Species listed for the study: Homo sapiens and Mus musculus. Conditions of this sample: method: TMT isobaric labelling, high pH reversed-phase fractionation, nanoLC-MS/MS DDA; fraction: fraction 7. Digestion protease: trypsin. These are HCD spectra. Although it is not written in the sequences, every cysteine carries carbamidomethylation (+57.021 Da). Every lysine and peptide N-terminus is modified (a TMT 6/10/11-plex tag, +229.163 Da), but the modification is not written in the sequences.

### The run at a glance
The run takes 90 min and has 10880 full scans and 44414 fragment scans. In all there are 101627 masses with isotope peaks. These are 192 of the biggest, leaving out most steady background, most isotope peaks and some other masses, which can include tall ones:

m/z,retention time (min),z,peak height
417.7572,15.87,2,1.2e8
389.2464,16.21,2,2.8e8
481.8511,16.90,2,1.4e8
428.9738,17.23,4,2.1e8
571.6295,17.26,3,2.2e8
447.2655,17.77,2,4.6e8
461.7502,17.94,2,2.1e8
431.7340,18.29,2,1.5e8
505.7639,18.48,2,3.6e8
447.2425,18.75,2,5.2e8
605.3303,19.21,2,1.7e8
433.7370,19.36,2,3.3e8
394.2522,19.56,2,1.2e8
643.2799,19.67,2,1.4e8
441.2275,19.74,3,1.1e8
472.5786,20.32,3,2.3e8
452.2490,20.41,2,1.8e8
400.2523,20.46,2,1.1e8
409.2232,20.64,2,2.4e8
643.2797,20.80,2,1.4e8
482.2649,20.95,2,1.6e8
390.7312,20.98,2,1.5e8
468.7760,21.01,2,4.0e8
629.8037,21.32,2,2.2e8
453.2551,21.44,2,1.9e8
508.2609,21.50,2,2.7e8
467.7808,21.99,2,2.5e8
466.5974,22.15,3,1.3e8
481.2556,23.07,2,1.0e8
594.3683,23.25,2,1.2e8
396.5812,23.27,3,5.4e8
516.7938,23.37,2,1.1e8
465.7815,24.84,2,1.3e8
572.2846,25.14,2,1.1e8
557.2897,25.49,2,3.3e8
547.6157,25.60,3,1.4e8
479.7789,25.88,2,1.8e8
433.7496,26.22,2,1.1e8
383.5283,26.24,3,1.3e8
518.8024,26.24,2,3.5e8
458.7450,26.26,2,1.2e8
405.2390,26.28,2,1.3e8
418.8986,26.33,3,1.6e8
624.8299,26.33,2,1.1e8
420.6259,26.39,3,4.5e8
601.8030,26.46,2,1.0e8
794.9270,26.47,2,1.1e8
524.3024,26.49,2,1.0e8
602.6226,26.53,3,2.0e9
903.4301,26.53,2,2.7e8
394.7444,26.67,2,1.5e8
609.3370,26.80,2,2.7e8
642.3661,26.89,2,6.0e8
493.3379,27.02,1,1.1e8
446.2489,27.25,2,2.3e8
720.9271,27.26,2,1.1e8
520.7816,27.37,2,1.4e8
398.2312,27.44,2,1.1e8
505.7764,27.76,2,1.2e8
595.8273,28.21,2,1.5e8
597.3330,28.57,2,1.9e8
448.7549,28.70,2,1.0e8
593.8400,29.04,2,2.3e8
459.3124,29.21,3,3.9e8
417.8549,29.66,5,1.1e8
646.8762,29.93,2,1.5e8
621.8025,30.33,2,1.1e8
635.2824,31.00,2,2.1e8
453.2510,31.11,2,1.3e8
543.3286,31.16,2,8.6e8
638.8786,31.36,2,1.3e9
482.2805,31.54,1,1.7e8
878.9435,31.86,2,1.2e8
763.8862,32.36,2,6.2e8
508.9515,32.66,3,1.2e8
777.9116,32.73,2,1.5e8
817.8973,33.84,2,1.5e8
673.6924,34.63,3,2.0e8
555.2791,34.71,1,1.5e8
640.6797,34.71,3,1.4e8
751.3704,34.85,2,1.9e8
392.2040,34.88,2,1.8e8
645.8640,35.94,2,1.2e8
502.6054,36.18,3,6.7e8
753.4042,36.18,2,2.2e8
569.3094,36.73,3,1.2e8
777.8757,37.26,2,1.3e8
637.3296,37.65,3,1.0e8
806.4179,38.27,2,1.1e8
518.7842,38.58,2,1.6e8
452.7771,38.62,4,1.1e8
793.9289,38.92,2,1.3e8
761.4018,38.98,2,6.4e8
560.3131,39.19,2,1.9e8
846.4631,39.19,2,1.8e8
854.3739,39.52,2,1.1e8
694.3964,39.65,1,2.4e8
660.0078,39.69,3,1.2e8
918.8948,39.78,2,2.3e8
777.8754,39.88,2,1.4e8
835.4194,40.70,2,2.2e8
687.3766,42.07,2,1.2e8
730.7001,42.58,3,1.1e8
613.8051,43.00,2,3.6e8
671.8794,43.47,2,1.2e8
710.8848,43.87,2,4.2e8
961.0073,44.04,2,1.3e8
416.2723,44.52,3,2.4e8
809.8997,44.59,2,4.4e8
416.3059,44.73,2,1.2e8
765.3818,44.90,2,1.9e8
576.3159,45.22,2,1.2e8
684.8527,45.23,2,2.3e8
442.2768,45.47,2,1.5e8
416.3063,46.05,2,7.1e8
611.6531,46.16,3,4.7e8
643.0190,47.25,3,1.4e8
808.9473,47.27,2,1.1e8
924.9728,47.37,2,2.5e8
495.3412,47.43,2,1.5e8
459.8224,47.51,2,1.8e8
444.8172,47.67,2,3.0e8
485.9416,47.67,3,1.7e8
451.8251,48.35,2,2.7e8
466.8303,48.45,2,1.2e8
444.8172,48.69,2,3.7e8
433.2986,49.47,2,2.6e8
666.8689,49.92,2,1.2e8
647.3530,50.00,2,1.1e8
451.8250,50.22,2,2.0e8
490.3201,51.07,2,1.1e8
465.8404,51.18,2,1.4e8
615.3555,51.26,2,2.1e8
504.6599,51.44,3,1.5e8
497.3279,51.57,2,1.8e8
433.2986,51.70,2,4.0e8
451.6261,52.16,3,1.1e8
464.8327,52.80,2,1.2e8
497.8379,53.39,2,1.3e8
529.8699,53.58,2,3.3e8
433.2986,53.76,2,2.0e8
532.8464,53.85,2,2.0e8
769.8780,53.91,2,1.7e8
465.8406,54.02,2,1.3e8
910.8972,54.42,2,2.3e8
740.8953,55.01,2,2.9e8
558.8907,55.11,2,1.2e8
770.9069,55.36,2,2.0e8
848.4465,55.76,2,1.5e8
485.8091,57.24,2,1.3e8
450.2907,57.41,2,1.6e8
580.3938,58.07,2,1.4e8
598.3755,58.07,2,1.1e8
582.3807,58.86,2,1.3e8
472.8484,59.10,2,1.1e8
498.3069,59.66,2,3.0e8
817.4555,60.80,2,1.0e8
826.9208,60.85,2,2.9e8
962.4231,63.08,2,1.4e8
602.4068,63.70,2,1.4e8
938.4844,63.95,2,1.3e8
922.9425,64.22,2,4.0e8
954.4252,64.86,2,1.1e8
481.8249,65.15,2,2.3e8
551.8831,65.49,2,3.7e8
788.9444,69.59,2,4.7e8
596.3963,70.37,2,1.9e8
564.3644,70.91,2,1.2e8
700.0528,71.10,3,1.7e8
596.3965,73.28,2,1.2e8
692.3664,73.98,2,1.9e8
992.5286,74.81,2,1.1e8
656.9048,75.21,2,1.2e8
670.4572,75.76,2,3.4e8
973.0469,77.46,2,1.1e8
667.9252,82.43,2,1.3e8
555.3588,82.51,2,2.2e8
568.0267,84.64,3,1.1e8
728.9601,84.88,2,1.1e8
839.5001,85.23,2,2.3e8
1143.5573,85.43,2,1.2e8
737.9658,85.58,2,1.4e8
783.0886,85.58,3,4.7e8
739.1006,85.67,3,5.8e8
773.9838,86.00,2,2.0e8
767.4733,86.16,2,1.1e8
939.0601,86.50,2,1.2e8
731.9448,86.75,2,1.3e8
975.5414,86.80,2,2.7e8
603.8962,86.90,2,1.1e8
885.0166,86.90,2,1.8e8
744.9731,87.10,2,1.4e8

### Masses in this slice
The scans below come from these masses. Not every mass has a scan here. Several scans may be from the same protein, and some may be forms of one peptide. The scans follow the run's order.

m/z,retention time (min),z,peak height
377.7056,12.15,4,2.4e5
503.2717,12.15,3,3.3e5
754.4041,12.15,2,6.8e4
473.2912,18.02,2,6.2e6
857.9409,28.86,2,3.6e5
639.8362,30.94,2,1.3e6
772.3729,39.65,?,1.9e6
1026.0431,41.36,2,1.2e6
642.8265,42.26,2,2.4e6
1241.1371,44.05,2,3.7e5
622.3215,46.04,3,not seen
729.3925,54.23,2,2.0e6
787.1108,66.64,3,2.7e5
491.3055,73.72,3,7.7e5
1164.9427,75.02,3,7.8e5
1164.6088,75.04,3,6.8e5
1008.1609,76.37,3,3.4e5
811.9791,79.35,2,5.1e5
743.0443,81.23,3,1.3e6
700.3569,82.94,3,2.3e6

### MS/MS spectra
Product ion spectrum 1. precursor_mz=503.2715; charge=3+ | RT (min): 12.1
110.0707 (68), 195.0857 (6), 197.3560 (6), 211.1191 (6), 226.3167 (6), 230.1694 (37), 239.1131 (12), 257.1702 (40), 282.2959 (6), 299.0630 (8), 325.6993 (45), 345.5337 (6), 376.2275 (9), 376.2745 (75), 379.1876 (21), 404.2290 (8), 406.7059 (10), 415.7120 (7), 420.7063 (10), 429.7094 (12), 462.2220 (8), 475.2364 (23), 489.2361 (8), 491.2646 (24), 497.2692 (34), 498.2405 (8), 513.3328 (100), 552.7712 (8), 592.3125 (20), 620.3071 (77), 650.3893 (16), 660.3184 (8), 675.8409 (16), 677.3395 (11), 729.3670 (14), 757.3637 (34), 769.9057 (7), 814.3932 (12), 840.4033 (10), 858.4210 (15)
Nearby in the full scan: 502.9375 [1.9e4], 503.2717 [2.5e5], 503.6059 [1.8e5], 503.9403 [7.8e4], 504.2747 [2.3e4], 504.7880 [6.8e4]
Top hit: SSSEHTHHK
P(correct): 99%
Competing matches: none
Assignments: 110.0707 [imm. H], 211.1191 [internal HT-CO], 230.1694 [whole tag], 239.1131 [internal HT], 257.1702 [y2++], 325.6993 [y3++], 376.2275 [y4++], 376.2745 [y1+], 379.1876 [b5++], 404.2290 [b2+], 420.7063 [b6-H2O++], 429.7094 [b6++], 489.2361 [b7-H2O++], 491.2646 [b3+], 497.2692 [parent-H2O+++], 498.2405 [b7++], 513.3328 [y2+], 592.3125 [a4+], 620.3071 [b4+], 650.3893 [y3+], 729.3670 [a5+], 757.3637 [b5+], 840.4033 [b6-H2O+], 858.4210 [b6+]

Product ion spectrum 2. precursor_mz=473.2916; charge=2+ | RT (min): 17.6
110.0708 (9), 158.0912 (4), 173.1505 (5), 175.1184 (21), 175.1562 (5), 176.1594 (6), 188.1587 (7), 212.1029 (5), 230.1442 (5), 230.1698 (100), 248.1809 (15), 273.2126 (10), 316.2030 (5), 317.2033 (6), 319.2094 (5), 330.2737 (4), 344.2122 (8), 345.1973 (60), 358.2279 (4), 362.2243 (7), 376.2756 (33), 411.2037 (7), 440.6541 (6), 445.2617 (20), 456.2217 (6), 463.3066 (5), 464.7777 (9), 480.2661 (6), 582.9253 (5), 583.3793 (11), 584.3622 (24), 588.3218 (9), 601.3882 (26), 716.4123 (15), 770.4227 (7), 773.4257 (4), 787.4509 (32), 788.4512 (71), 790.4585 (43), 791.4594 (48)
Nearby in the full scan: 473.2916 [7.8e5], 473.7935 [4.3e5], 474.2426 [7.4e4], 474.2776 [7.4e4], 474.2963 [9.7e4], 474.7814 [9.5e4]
Top hit: none found

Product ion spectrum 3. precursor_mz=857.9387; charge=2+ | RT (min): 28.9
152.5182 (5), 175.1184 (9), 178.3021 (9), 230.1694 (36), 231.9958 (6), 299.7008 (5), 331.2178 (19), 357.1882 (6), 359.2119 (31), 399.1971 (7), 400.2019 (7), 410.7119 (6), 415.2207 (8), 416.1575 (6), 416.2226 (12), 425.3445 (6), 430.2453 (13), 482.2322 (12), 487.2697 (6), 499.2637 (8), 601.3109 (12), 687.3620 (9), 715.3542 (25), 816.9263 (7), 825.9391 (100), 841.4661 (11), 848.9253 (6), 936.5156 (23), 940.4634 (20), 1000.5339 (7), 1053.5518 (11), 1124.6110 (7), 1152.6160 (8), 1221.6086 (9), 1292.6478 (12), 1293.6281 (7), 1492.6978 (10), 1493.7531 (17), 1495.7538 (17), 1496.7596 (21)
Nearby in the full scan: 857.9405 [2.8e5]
Top hit: EAGNNPQIVM[Oxidation]GPSR
P(correct): 99%
Competing matches: none
Assignments: 175.1184 [y1+], 230.1694 [whole tag], 331.2178 [a1+], 359.2119 [b1+], 399.1971 [y4-NH3+], 416.2226 [y4+], 430.2453 [b2+], 487.2697 [b3+], 499.2637 [y5-CH4SO+], 601.3109 [b4+], 687.3620 [a5+], 715.3542 [b5+], 825.9391 [parent-CH4SO++], 848.9253 [parent-H2O++], 936.5156 [y9-CH4SO+], 940.4634 [b7+], 1053.5518 [b8+], 1152.6160 [b9+]

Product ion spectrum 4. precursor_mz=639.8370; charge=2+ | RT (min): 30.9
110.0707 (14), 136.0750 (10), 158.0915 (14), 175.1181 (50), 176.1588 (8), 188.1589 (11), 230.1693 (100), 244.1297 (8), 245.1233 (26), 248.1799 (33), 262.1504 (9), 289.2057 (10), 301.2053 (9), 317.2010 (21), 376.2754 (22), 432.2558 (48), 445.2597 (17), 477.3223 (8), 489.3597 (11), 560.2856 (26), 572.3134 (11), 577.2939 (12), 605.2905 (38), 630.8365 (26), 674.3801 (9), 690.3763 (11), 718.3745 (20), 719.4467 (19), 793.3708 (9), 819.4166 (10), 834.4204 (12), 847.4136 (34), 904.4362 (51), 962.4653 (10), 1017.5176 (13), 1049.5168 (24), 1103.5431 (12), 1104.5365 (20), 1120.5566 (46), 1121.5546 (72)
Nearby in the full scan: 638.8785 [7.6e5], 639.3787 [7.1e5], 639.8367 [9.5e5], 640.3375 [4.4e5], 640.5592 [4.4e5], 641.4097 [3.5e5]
Top hit: SQCIEGISR
P(correct): 99%
Competing matches: none
Assignments: 158.0915 [y1-NH3+], 175.1181 [y1+], 230.1693 [whole tag], 245.1233 [y2-NH3+], 262.1504 [y2+], 289.2057 [a1+], 317.2010 [b1+], 432.2558 [y4+], 445.2597 [b2+], 577.2939 [a3+], 605.2905 [b3+], 630.8365 [parent-H2O++], 674.3801 [y6+], 690.3763 [a4+], 718.3745 [b4+], 819.4166 [a5+], 834.4204 [y7+], 847.4136 [b5+], 904.4362 [b6+], 962.4653 [y8+], 1017.5176 [b7+]

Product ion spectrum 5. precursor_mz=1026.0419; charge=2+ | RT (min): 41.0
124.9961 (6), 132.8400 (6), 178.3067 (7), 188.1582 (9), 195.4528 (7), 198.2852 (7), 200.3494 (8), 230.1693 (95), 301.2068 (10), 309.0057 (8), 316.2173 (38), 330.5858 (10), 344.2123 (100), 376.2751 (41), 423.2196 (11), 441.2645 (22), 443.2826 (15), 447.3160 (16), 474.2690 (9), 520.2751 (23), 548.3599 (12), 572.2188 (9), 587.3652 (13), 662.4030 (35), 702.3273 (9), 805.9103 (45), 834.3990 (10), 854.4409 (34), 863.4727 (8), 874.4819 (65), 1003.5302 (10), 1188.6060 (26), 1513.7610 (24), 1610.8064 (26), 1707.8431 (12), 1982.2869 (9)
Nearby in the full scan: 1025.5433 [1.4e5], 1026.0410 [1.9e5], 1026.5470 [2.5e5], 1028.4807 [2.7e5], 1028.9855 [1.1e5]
Top hit: NPPPLDANEPDNTAK
P(correct): 99%
Competing matches: none
Assignments: 230.1693 [whole tag], 316.2173 [a1+], 344.2123 [b1+], 376.2751 [y1+], 423.2196 [internal PPLD], 441.2645 [b2+], 447.3160 [y2+], 520.2751 [internal PPPLD], 548.3599 [y3+], 662.4030 [y4+], 805.9103 [y13++], 854.4409 [y14++], 863.4727 [b6+], 874.4819 [y6+], 1003.5302 [y7+], 1188.6060 [y9+], 1513.7610 [y12+], 1610.8064 [y13+]

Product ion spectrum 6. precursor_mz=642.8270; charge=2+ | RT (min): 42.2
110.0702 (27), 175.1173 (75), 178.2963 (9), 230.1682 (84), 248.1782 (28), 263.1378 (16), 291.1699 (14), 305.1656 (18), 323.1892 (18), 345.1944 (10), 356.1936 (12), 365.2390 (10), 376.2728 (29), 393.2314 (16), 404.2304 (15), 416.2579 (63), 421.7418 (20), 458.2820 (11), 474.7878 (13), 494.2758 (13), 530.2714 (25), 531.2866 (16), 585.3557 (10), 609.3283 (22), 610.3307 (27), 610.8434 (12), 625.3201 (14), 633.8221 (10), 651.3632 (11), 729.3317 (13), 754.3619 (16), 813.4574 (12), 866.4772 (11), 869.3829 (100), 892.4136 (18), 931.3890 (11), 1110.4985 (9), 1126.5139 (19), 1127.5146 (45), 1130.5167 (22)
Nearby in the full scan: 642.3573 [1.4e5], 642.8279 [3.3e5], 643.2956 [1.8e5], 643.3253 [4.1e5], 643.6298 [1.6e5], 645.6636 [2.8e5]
Top hit: YTMEDIQR
P(correct): 99%
Competing matches: none
Assignments: 175.1173 [y1+], 230.1682 [whole tag], 365.2390 [a1+], 393.2314 [b1+], 416.2579 [y3+], 494.2758 [b2+], 531.2866 [y4+], 625.3201 [b3+], 633.8221 [parent-H2O++], 754.3619 [b4+], 869.3829 [b5+], 892.4136 [y7+]

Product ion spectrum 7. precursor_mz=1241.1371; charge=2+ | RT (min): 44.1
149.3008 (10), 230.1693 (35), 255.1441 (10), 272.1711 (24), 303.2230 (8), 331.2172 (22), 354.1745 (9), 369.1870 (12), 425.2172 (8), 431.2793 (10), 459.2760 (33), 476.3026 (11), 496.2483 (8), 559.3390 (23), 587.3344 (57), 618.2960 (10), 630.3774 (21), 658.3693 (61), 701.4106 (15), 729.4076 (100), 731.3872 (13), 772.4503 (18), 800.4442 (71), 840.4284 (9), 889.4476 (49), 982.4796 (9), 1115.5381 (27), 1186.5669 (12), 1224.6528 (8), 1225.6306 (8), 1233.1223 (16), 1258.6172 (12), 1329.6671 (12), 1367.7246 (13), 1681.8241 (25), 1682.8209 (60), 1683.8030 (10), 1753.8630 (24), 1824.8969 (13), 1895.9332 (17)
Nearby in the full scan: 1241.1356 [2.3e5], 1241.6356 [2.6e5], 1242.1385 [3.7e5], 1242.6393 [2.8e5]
Top hit: TQQAAAPQQAAAPEPTSAFNPR
P(correct): 99%
Competing matches: none
Assignments: 230.1693 [whole tag], 255.1441 [y2-NH3+], 272.1711 [y2+], 303.2230 [a1+], 331.2172 [b1+], 354.1745 [internal PQQ], 369.1870 [y3-NH3+], 431.2793 [a2+], 459.2760 [b2+], 496.2483 [internal PQQAA], 559.3390 [a3+], 587.3344 [b3+], 630.3774 [a4+], 658.3693 [b4+], 701.4106 [a5+], 729.4076 [b5+], 772.4503 [a6+], 800.4442 [b6+], 889.4476 [y8+], 1115.5381 [y10+], 1224.6528 [b10+], 1681.8241 [y16+]

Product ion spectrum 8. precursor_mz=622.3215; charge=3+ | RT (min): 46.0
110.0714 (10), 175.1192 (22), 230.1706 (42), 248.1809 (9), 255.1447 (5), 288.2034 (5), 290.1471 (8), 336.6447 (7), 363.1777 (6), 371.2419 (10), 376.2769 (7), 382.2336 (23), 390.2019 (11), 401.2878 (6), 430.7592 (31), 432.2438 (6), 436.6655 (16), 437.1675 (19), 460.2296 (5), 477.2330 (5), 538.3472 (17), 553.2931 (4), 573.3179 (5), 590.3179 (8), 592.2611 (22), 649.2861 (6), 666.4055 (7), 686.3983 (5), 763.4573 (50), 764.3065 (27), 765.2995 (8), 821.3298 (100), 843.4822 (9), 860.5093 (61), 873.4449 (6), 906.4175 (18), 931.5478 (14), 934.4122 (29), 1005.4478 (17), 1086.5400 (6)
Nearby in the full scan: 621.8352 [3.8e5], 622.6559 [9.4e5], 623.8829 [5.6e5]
Top hit: CSDGDGLAPPQHLIR
P(correct): 99%
Competing matches: none
Assignments: 110.0714 [imm. H], 175.1192 [y1+], 230.1706 [whole tag], 288.2034 [y2+], 363.1777 [internal PQH], 382.2336 [y6++], 390.2019 [b1+], 401.2878 [y3+], 430.7592 [y7++], 460.2296 [internal PPQH], 477.2330 [b2+], 538.3472 [y4+], 573.3179 [internal PPQHL], 592.2611 [b3+], 649.2861 [b4+], 666.4055 [y5+], 686.3983 [internal PPQHLI], 763.4573 [y6+], 764.3065 [b5+], 821.3298 [b6+], 843.4822 [y7-NH3+], 860.5093 [y7+], 906.4175 [a7+], 931.5478 [y8+], 934.4122 [b7+], 1005.4478 [b8+]

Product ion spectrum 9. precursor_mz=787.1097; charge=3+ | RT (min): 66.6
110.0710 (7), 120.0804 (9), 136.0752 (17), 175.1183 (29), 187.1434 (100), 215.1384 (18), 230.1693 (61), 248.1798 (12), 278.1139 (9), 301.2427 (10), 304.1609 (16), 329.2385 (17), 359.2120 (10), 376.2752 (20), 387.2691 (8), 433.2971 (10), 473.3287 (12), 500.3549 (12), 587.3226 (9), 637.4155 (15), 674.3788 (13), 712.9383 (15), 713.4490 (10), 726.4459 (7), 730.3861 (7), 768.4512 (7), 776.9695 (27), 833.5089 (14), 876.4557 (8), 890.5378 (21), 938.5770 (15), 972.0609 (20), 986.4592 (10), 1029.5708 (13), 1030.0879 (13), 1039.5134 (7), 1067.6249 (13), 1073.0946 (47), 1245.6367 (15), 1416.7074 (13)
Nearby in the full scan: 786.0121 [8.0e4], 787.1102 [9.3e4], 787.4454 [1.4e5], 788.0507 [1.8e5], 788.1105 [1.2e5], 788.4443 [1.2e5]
Top hit: unidentified

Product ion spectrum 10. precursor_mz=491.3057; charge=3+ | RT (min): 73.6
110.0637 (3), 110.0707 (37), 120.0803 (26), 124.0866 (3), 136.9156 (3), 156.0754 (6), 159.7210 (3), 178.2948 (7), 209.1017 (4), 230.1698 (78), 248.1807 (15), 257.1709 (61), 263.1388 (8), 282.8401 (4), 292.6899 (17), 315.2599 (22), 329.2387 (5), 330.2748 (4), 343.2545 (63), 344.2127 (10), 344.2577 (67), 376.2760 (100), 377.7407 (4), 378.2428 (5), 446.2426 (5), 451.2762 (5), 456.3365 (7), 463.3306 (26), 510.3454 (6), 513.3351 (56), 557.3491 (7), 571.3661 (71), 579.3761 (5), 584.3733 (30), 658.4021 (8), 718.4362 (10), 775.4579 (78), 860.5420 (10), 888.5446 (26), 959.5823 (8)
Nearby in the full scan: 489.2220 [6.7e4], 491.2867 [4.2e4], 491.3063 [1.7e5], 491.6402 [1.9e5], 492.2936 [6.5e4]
Top hit: IIDFGLAHK
P(correct): 90%
Competing matches: LIDFGIAHK (confidence 10%)
Mass alone cannot separate the I and L versions.
Assignments, taking the likeliest candidate: 110.0707 [imm. H], 120.0803 [imm. F], 209.1017 [internal AH], 230.1698 [whole tag], 257.1709 [y2++], 292.6899 [y3++], 315.2599 [a1+], 343.2545 [b1+], 376.2760 [y1+], 377.7407 [y5++], 451.2762 [y6++], 456.3365 [b2+], 513.3351 [y2+], 571.3661 [b3+], 584.3733 [y3+], 718.4362 [b4+], 775.4579 [b5+], 860.5420 [a6+], 888.5446 [b6+], 959.5823 [b7+]

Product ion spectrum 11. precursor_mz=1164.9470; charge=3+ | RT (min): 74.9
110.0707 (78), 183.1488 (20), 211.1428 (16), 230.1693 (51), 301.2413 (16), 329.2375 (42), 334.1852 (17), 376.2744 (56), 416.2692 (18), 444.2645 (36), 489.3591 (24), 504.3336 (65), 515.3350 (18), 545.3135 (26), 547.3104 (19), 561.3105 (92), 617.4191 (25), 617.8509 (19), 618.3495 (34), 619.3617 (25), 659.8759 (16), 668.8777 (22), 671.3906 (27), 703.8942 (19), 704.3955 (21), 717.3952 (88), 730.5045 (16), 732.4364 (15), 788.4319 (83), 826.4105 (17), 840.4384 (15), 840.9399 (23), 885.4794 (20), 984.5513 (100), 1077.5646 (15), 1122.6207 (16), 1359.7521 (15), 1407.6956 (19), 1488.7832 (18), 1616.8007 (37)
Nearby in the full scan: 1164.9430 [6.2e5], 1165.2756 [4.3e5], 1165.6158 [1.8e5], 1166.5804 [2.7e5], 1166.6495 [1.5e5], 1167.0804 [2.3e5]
Top hit: SVVSDAPVHITASGEPVPIAEESEELDQK picked at isotope +1
P(correct): 98%
Competing matches: none
Assignments: 110.0707 [imm. H], 183.1488 [internal PI-CO], 211.1428 [internal PI], 230.1693 [whole tag], 334.1852 [internal PVH], 376.2744 [y1+], 416.2692 [b2+], 504.3336 [y2+], 515.3350 [b3+], 561.3105 [b9++], 617.8509 [b10++], 618.3495 [b10++ isotope], 619.3617 [y3+], 703.8942 [b12++], 704.3955 [b12++ isotope], 717.3952 [b5+], 732.4364 [y4+], 788.4319 [b6+], 840.4384 [b15++], 840.9399 [b15++ isotope], 885.4794 [b7+], 984.5513 [b8+], 1077.5646 [y7+], 1616.8007 [y12+]

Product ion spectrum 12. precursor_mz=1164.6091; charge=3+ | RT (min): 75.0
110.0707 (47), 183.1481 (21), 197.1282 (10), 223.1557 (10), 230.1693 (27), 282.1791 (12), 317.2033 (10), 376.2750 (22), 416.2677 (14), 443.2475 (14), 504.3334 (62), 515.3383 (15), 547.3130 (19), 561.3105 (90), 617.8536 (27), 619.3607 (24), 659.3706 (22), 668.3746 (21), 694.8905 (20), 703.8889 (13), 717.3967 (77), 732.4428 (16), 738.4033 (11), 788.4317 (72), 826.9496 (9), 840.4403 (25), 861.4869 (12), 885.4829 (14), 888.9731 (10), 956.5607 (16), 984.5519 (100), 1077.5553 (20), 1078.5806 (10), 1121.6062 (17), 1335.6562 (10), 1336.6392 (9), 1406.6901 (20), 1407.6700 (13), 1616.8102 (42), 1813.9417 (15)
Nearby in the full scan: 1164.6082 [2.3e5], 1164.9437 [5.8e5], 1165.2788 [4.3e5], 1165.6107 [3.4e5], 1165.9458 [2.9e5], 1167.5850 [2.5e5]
Top hit: SVVSDAPVHITASGEPVPIAEESEELDQK
P(correct): 99%
Competing matches: none
Assignments: 110.0707 [imm. H], 197.1282 [internal PV], 230.1693 [whole tag], 282.1791 [internal PIA], 317.2033 [b1+], 376.2750 [y1+], 416.2677 [b2+], 504.3334 [y2+], 515.3383 [b3+], 561.3105 [b9++], 617.8536 [b10++], 619.3607 [y3+], 659.3706 [b11-H2O++], 668.3746 [b11++], 694.8905 [b12-H2O++], 703.8889 [b12++], 717.3967 [b5+], 732.4428 [y4+], 738.4033 [b13-H2O++], 788.4317 [b6+], 840.4403 [b15++], 861.4869 [y5+], 885.4829 [b7+], 888.9731 [b16++], 956.5607 [a8+], 984.5519 [b8+], 1077.5553 [y7+], 1121.6062 [b9+], 1335.6562 [y9+], 1406.6901 [y10+], 1616.8102 [y12+]

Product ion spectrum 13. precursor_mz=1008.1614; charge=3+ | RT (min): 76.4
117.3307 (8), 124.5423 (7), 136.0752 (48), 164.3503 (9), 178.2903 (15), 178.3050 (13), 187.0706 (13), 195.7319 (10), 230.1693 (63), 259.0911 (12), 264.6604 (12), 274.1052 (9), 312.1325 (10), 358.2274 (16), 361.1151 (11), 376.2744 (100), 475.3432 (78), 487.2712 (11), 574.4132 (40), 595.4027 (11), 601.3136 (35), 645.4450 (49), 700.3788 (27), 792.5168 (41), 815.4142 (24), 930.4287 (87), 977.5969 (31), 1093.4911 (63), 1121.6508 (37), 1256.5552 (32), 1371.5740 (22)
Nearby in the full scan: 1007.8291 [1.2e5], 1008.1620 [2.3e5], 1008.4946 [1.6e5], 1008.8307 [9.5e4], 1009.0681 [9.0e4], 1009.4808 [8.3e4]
Top hit: QENVDDYYDTGEELGSGQFAVVK picked at isotope +1
P(correct): 99%
Competing matches: none
Assignments: 136.0752 [imm. Y], 187.0706 [internal GE], 230.1693 [whole tag], 259.0911 [internal EE], 274.1052 [internal DTG], 358.2274 [b1+], 376.2744 [y1+], 475.3432 [y2+], 487.2712 [b2+], 574.4132 [y3+], 601.3136 [b3+], 645.4450 [y4+], 700.3788 [b4+], 792.5168 [y5+], 815.4142 [b5+], 930.4287 [b6+], 977.5969 [y7+], 1093.4911 [b7+], 1121.6508 [y9+], 1256.5552 [b8+], 1371.5740 [b9+]

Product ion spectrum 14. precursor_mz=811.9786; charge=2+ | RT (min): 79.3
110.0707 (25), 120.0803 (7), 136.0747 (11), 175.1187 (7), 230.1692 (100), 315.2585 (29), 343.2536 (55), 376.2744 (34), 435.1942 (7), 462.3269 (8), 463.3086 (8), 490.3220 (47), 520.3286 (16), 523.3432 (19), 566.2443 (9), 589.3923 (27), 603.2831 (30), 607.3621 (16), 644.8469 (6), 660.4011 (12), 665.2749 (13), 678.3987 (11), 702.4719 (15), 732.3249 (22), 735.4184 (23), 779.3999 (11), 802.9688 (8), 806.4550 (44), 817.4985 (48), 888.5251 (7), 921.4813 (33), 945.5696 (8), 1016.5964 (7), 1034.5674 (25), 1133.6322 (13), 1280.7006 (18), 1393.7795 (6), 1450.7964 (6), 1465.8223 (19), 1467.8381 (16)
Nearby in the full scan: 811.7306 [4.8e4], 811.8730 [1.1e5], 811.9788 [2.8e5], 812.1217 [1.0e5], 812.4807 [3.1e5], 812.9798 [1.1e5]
Top hit: LFVLDAGASGSK
P(correct): 99%
Competing matches: none
Assignments: 120.0803 [imm. F], 230.1692 [whole tag], 315.2585 [a1+], 343.2536 [b1+], 376.2744 [y1+], 462.3269 [a2+], 463.3086 [y2+], 490.3220 [b2+], 520.3286 [y3+], 589.3923 [b3+], 607.3621 [y4+], 678.3987 [y5+], 702.4719 [b4+], 735.4184 [y6+], 802.9688 [parent-H2O++], 806.4550 [y7+], 817.4985 [b5+], 921.4813 [y8+], 1016.5964 [b8+], 1034.5674 [y9+], 1133.6322 [y10+], 1280.7006 [y11+]

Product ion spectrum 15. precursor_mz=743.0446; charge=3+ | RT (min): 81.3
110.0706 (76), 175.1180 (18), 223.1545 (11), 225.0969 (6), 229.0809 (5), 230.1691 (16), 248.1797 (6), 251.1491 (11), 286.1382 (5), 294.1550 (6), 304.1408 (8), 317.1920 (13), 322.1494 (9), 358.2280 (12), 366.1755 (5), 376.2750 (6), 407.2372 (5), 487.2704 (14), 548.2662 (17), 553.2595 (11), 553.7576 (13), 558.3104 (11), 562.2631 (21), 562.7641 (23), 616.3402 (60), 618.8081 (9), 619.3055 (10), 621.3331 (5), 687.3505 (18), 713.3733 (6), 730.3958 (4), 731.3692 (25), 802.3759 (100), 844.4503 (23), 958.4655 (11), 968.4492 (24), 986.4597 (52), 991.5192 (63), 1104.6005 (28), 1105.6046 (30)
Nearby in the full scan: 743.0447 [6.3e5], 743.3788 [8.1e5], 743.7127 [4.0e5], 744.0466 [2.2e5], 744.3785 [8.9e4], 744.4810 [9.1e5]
Top hit: QEAEDPSHLFLDGLEAAR
P(correct): 99%
Competing matches: none
Assignments: 110.0706 [imm. H], 175.1180 [y1+], 223.1545 [internal HL-CO], 225.0969 [internal SH], 230.1691 [whole tag], 251.1491 [internal HL], 286.1382 [internal LDG], 304.1408 [internal PSH-H2O], 317.1920 [y3+], 322.1494 [internal PSH], 358.2280 [b1+], 487.2704 [b2+], 553.2595 [b8-H2O++], 553.7576 [b8-H2O++ isotope], 558.3104 [b3+], 562.2631 [b8++], 562.7641 [b8++ isotope], 616.3402 [y6+], 618.8081 [b9++], 619.3055 [b9++ isotope], 621.3331 [y11++], 687.3505 [b4+], 713.3733 [y13++], 731.3692 [y7+], 802.3759 [b5+], 844.4503 [y8+], 958.4655 [a7+], 968.4492 [b7-H2O+], 986.4597 [b7+], 991.5192 [y9+], 1104.6005 [y10+], 1105.6046 [y10+ isotope]

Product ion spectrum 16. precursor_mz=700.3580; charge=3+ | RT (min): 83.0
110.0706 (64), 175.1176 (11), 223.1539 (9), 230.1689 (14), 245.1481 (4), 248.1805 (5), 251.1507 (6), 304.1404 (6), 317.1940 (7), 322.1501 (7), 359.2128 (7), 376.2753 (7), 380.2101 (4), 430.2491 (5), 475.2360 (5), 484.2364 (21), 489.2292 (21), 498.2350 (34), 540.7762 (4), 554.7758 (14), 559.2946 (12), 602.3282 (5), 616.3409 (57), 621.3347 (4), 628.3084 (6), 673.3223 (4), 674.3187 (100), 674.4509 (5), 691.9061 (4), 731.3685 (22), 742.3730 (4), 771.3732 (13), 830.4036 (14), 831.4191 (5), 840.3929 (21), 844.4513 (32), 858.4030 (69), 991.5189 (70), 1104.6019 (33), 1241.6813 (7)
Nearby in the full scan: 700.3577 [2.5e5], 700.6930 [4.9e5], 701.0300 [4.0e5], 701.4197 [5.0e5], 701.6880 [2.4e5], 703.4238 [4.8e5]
Compared with scan 15, the neutral mass is about 128.06 Da lighter. Shared peaks include that scan's y1+, y3+, y6+, y7+, y8+, y9+, y10+ and y11++. Shifted by that mass: scan 15's b2+ to 359.2128 (b1+ here), b3+ to 430.2491 (b2+ here), b4+ to 559.2946 (b3+ here), b5+ to 674.3187 (b4+ here), b7+ to 858.4030 (b6+ here).
Top hit: EAEDPSHLFLDGLEAAR
P(correct): 99%
Competing matches: none
Assignments: 110.0706 [imm. H], 175.1176 [y1+], 223.1539 [internal HL-CO], 230.1689 [whole tag], 251.1507 [internal HL], 304.1404 [internal PSH-H2O], 317.1940 [y3+], 322.1501 [internal PSH], 359.2128 [b1+], 430.2491 [b2+], 489.2292 [b7-H2O++], 498.2350 [b7++], 554.7758 [b8++], 559.2946 [b3+], 616.3409 [y6+], 621.3347 [y11++], 628.3084 [b9++], 674.3187 [b4+], 731.3685 [y7+], 742.3730 [b11++], 771.3732 [b5+], 830.4036 [a6+], 840.3929 [b6-H2O+], 844.4513 [y8+], 858.4030 [b6+], 991.5189 [y9+], 1104.6019 [y10+]

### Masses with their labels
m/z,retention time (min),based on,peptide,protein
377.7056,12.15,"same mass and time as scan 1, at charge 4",SSSEHTHHK,Chd1
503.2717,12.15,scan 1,SSSEHTHHK,Chd1
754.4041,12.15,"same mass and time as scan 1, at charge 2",SSSEHTHHK,Chd1
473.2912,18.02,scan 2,unknown,-
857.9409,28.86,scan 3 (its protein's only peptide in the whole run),EAGNNPQIVM[Oxidation]GPSR,Prrg3 (rests on one peptide)
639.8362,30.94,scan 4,SQCIEGISR,Pacs2
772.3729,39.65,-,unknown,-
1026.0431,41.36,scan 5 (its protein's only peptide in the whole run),NPPPLDANEPDNTAK,Lias (rests on one peptide)
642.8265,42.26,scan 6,YTMEDIQR,Dapk1
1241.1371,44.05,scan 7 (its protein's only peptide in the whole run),TQQAAAPQQAAAPEPTSAFNPR,Rnf213 (rests on one peptide)
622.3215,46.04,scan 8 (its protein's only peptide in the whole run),CSDGDGLAPPQHLIR,Tp53 (rests on one peptide)
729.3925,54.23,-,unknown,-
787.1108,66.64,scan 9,unknown,-
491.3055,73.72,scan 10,IIDFGLAHK,Dapk1 (or a close relative)
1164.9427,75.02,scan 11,SVVSDAPVHITASGEPVPIAEESEELDQK picked at isotope +1,Chd1
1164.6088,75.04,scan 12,SVVSDAPVHITASGEPVPIAEESEELDQK,Chd1
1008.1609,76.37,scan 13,QENVDDYYDTGEELGSGQFAVVK picked at isotope +1,Dapk1
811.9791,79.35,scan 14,LFVLDAGASGSK,Dapk1
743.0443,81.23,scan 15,QEAEDPSHLFLDGLEAAR,Zfp462
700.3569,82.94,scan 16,EAEDPSHLFLDGLEAAR,Zfp462

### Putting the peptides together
- Scans 1, 11 and 12: 2 peptides of Chromodomain-helicase-DNA-binding protein 1 (Chd1, P40201). These scans cover residues 1384-1412 and 1646-1654 of its 1711 residues.
- Scans 6, 10, 13 and 14: 4 peptides of Death-associated protein kinase 1 (Dapk1, Q80YE7). These scans cover residues 6-28, 159-167, 928-939 and 1064-1071 of its 1442 residues. 1 of the peptides could also come from a close relative.
- Scans 15 and 16: 2 peptides of Zinc finger protein 462 (Zfp462, B1AWL5). These scans cover residues 846-863 of its 1408 residues.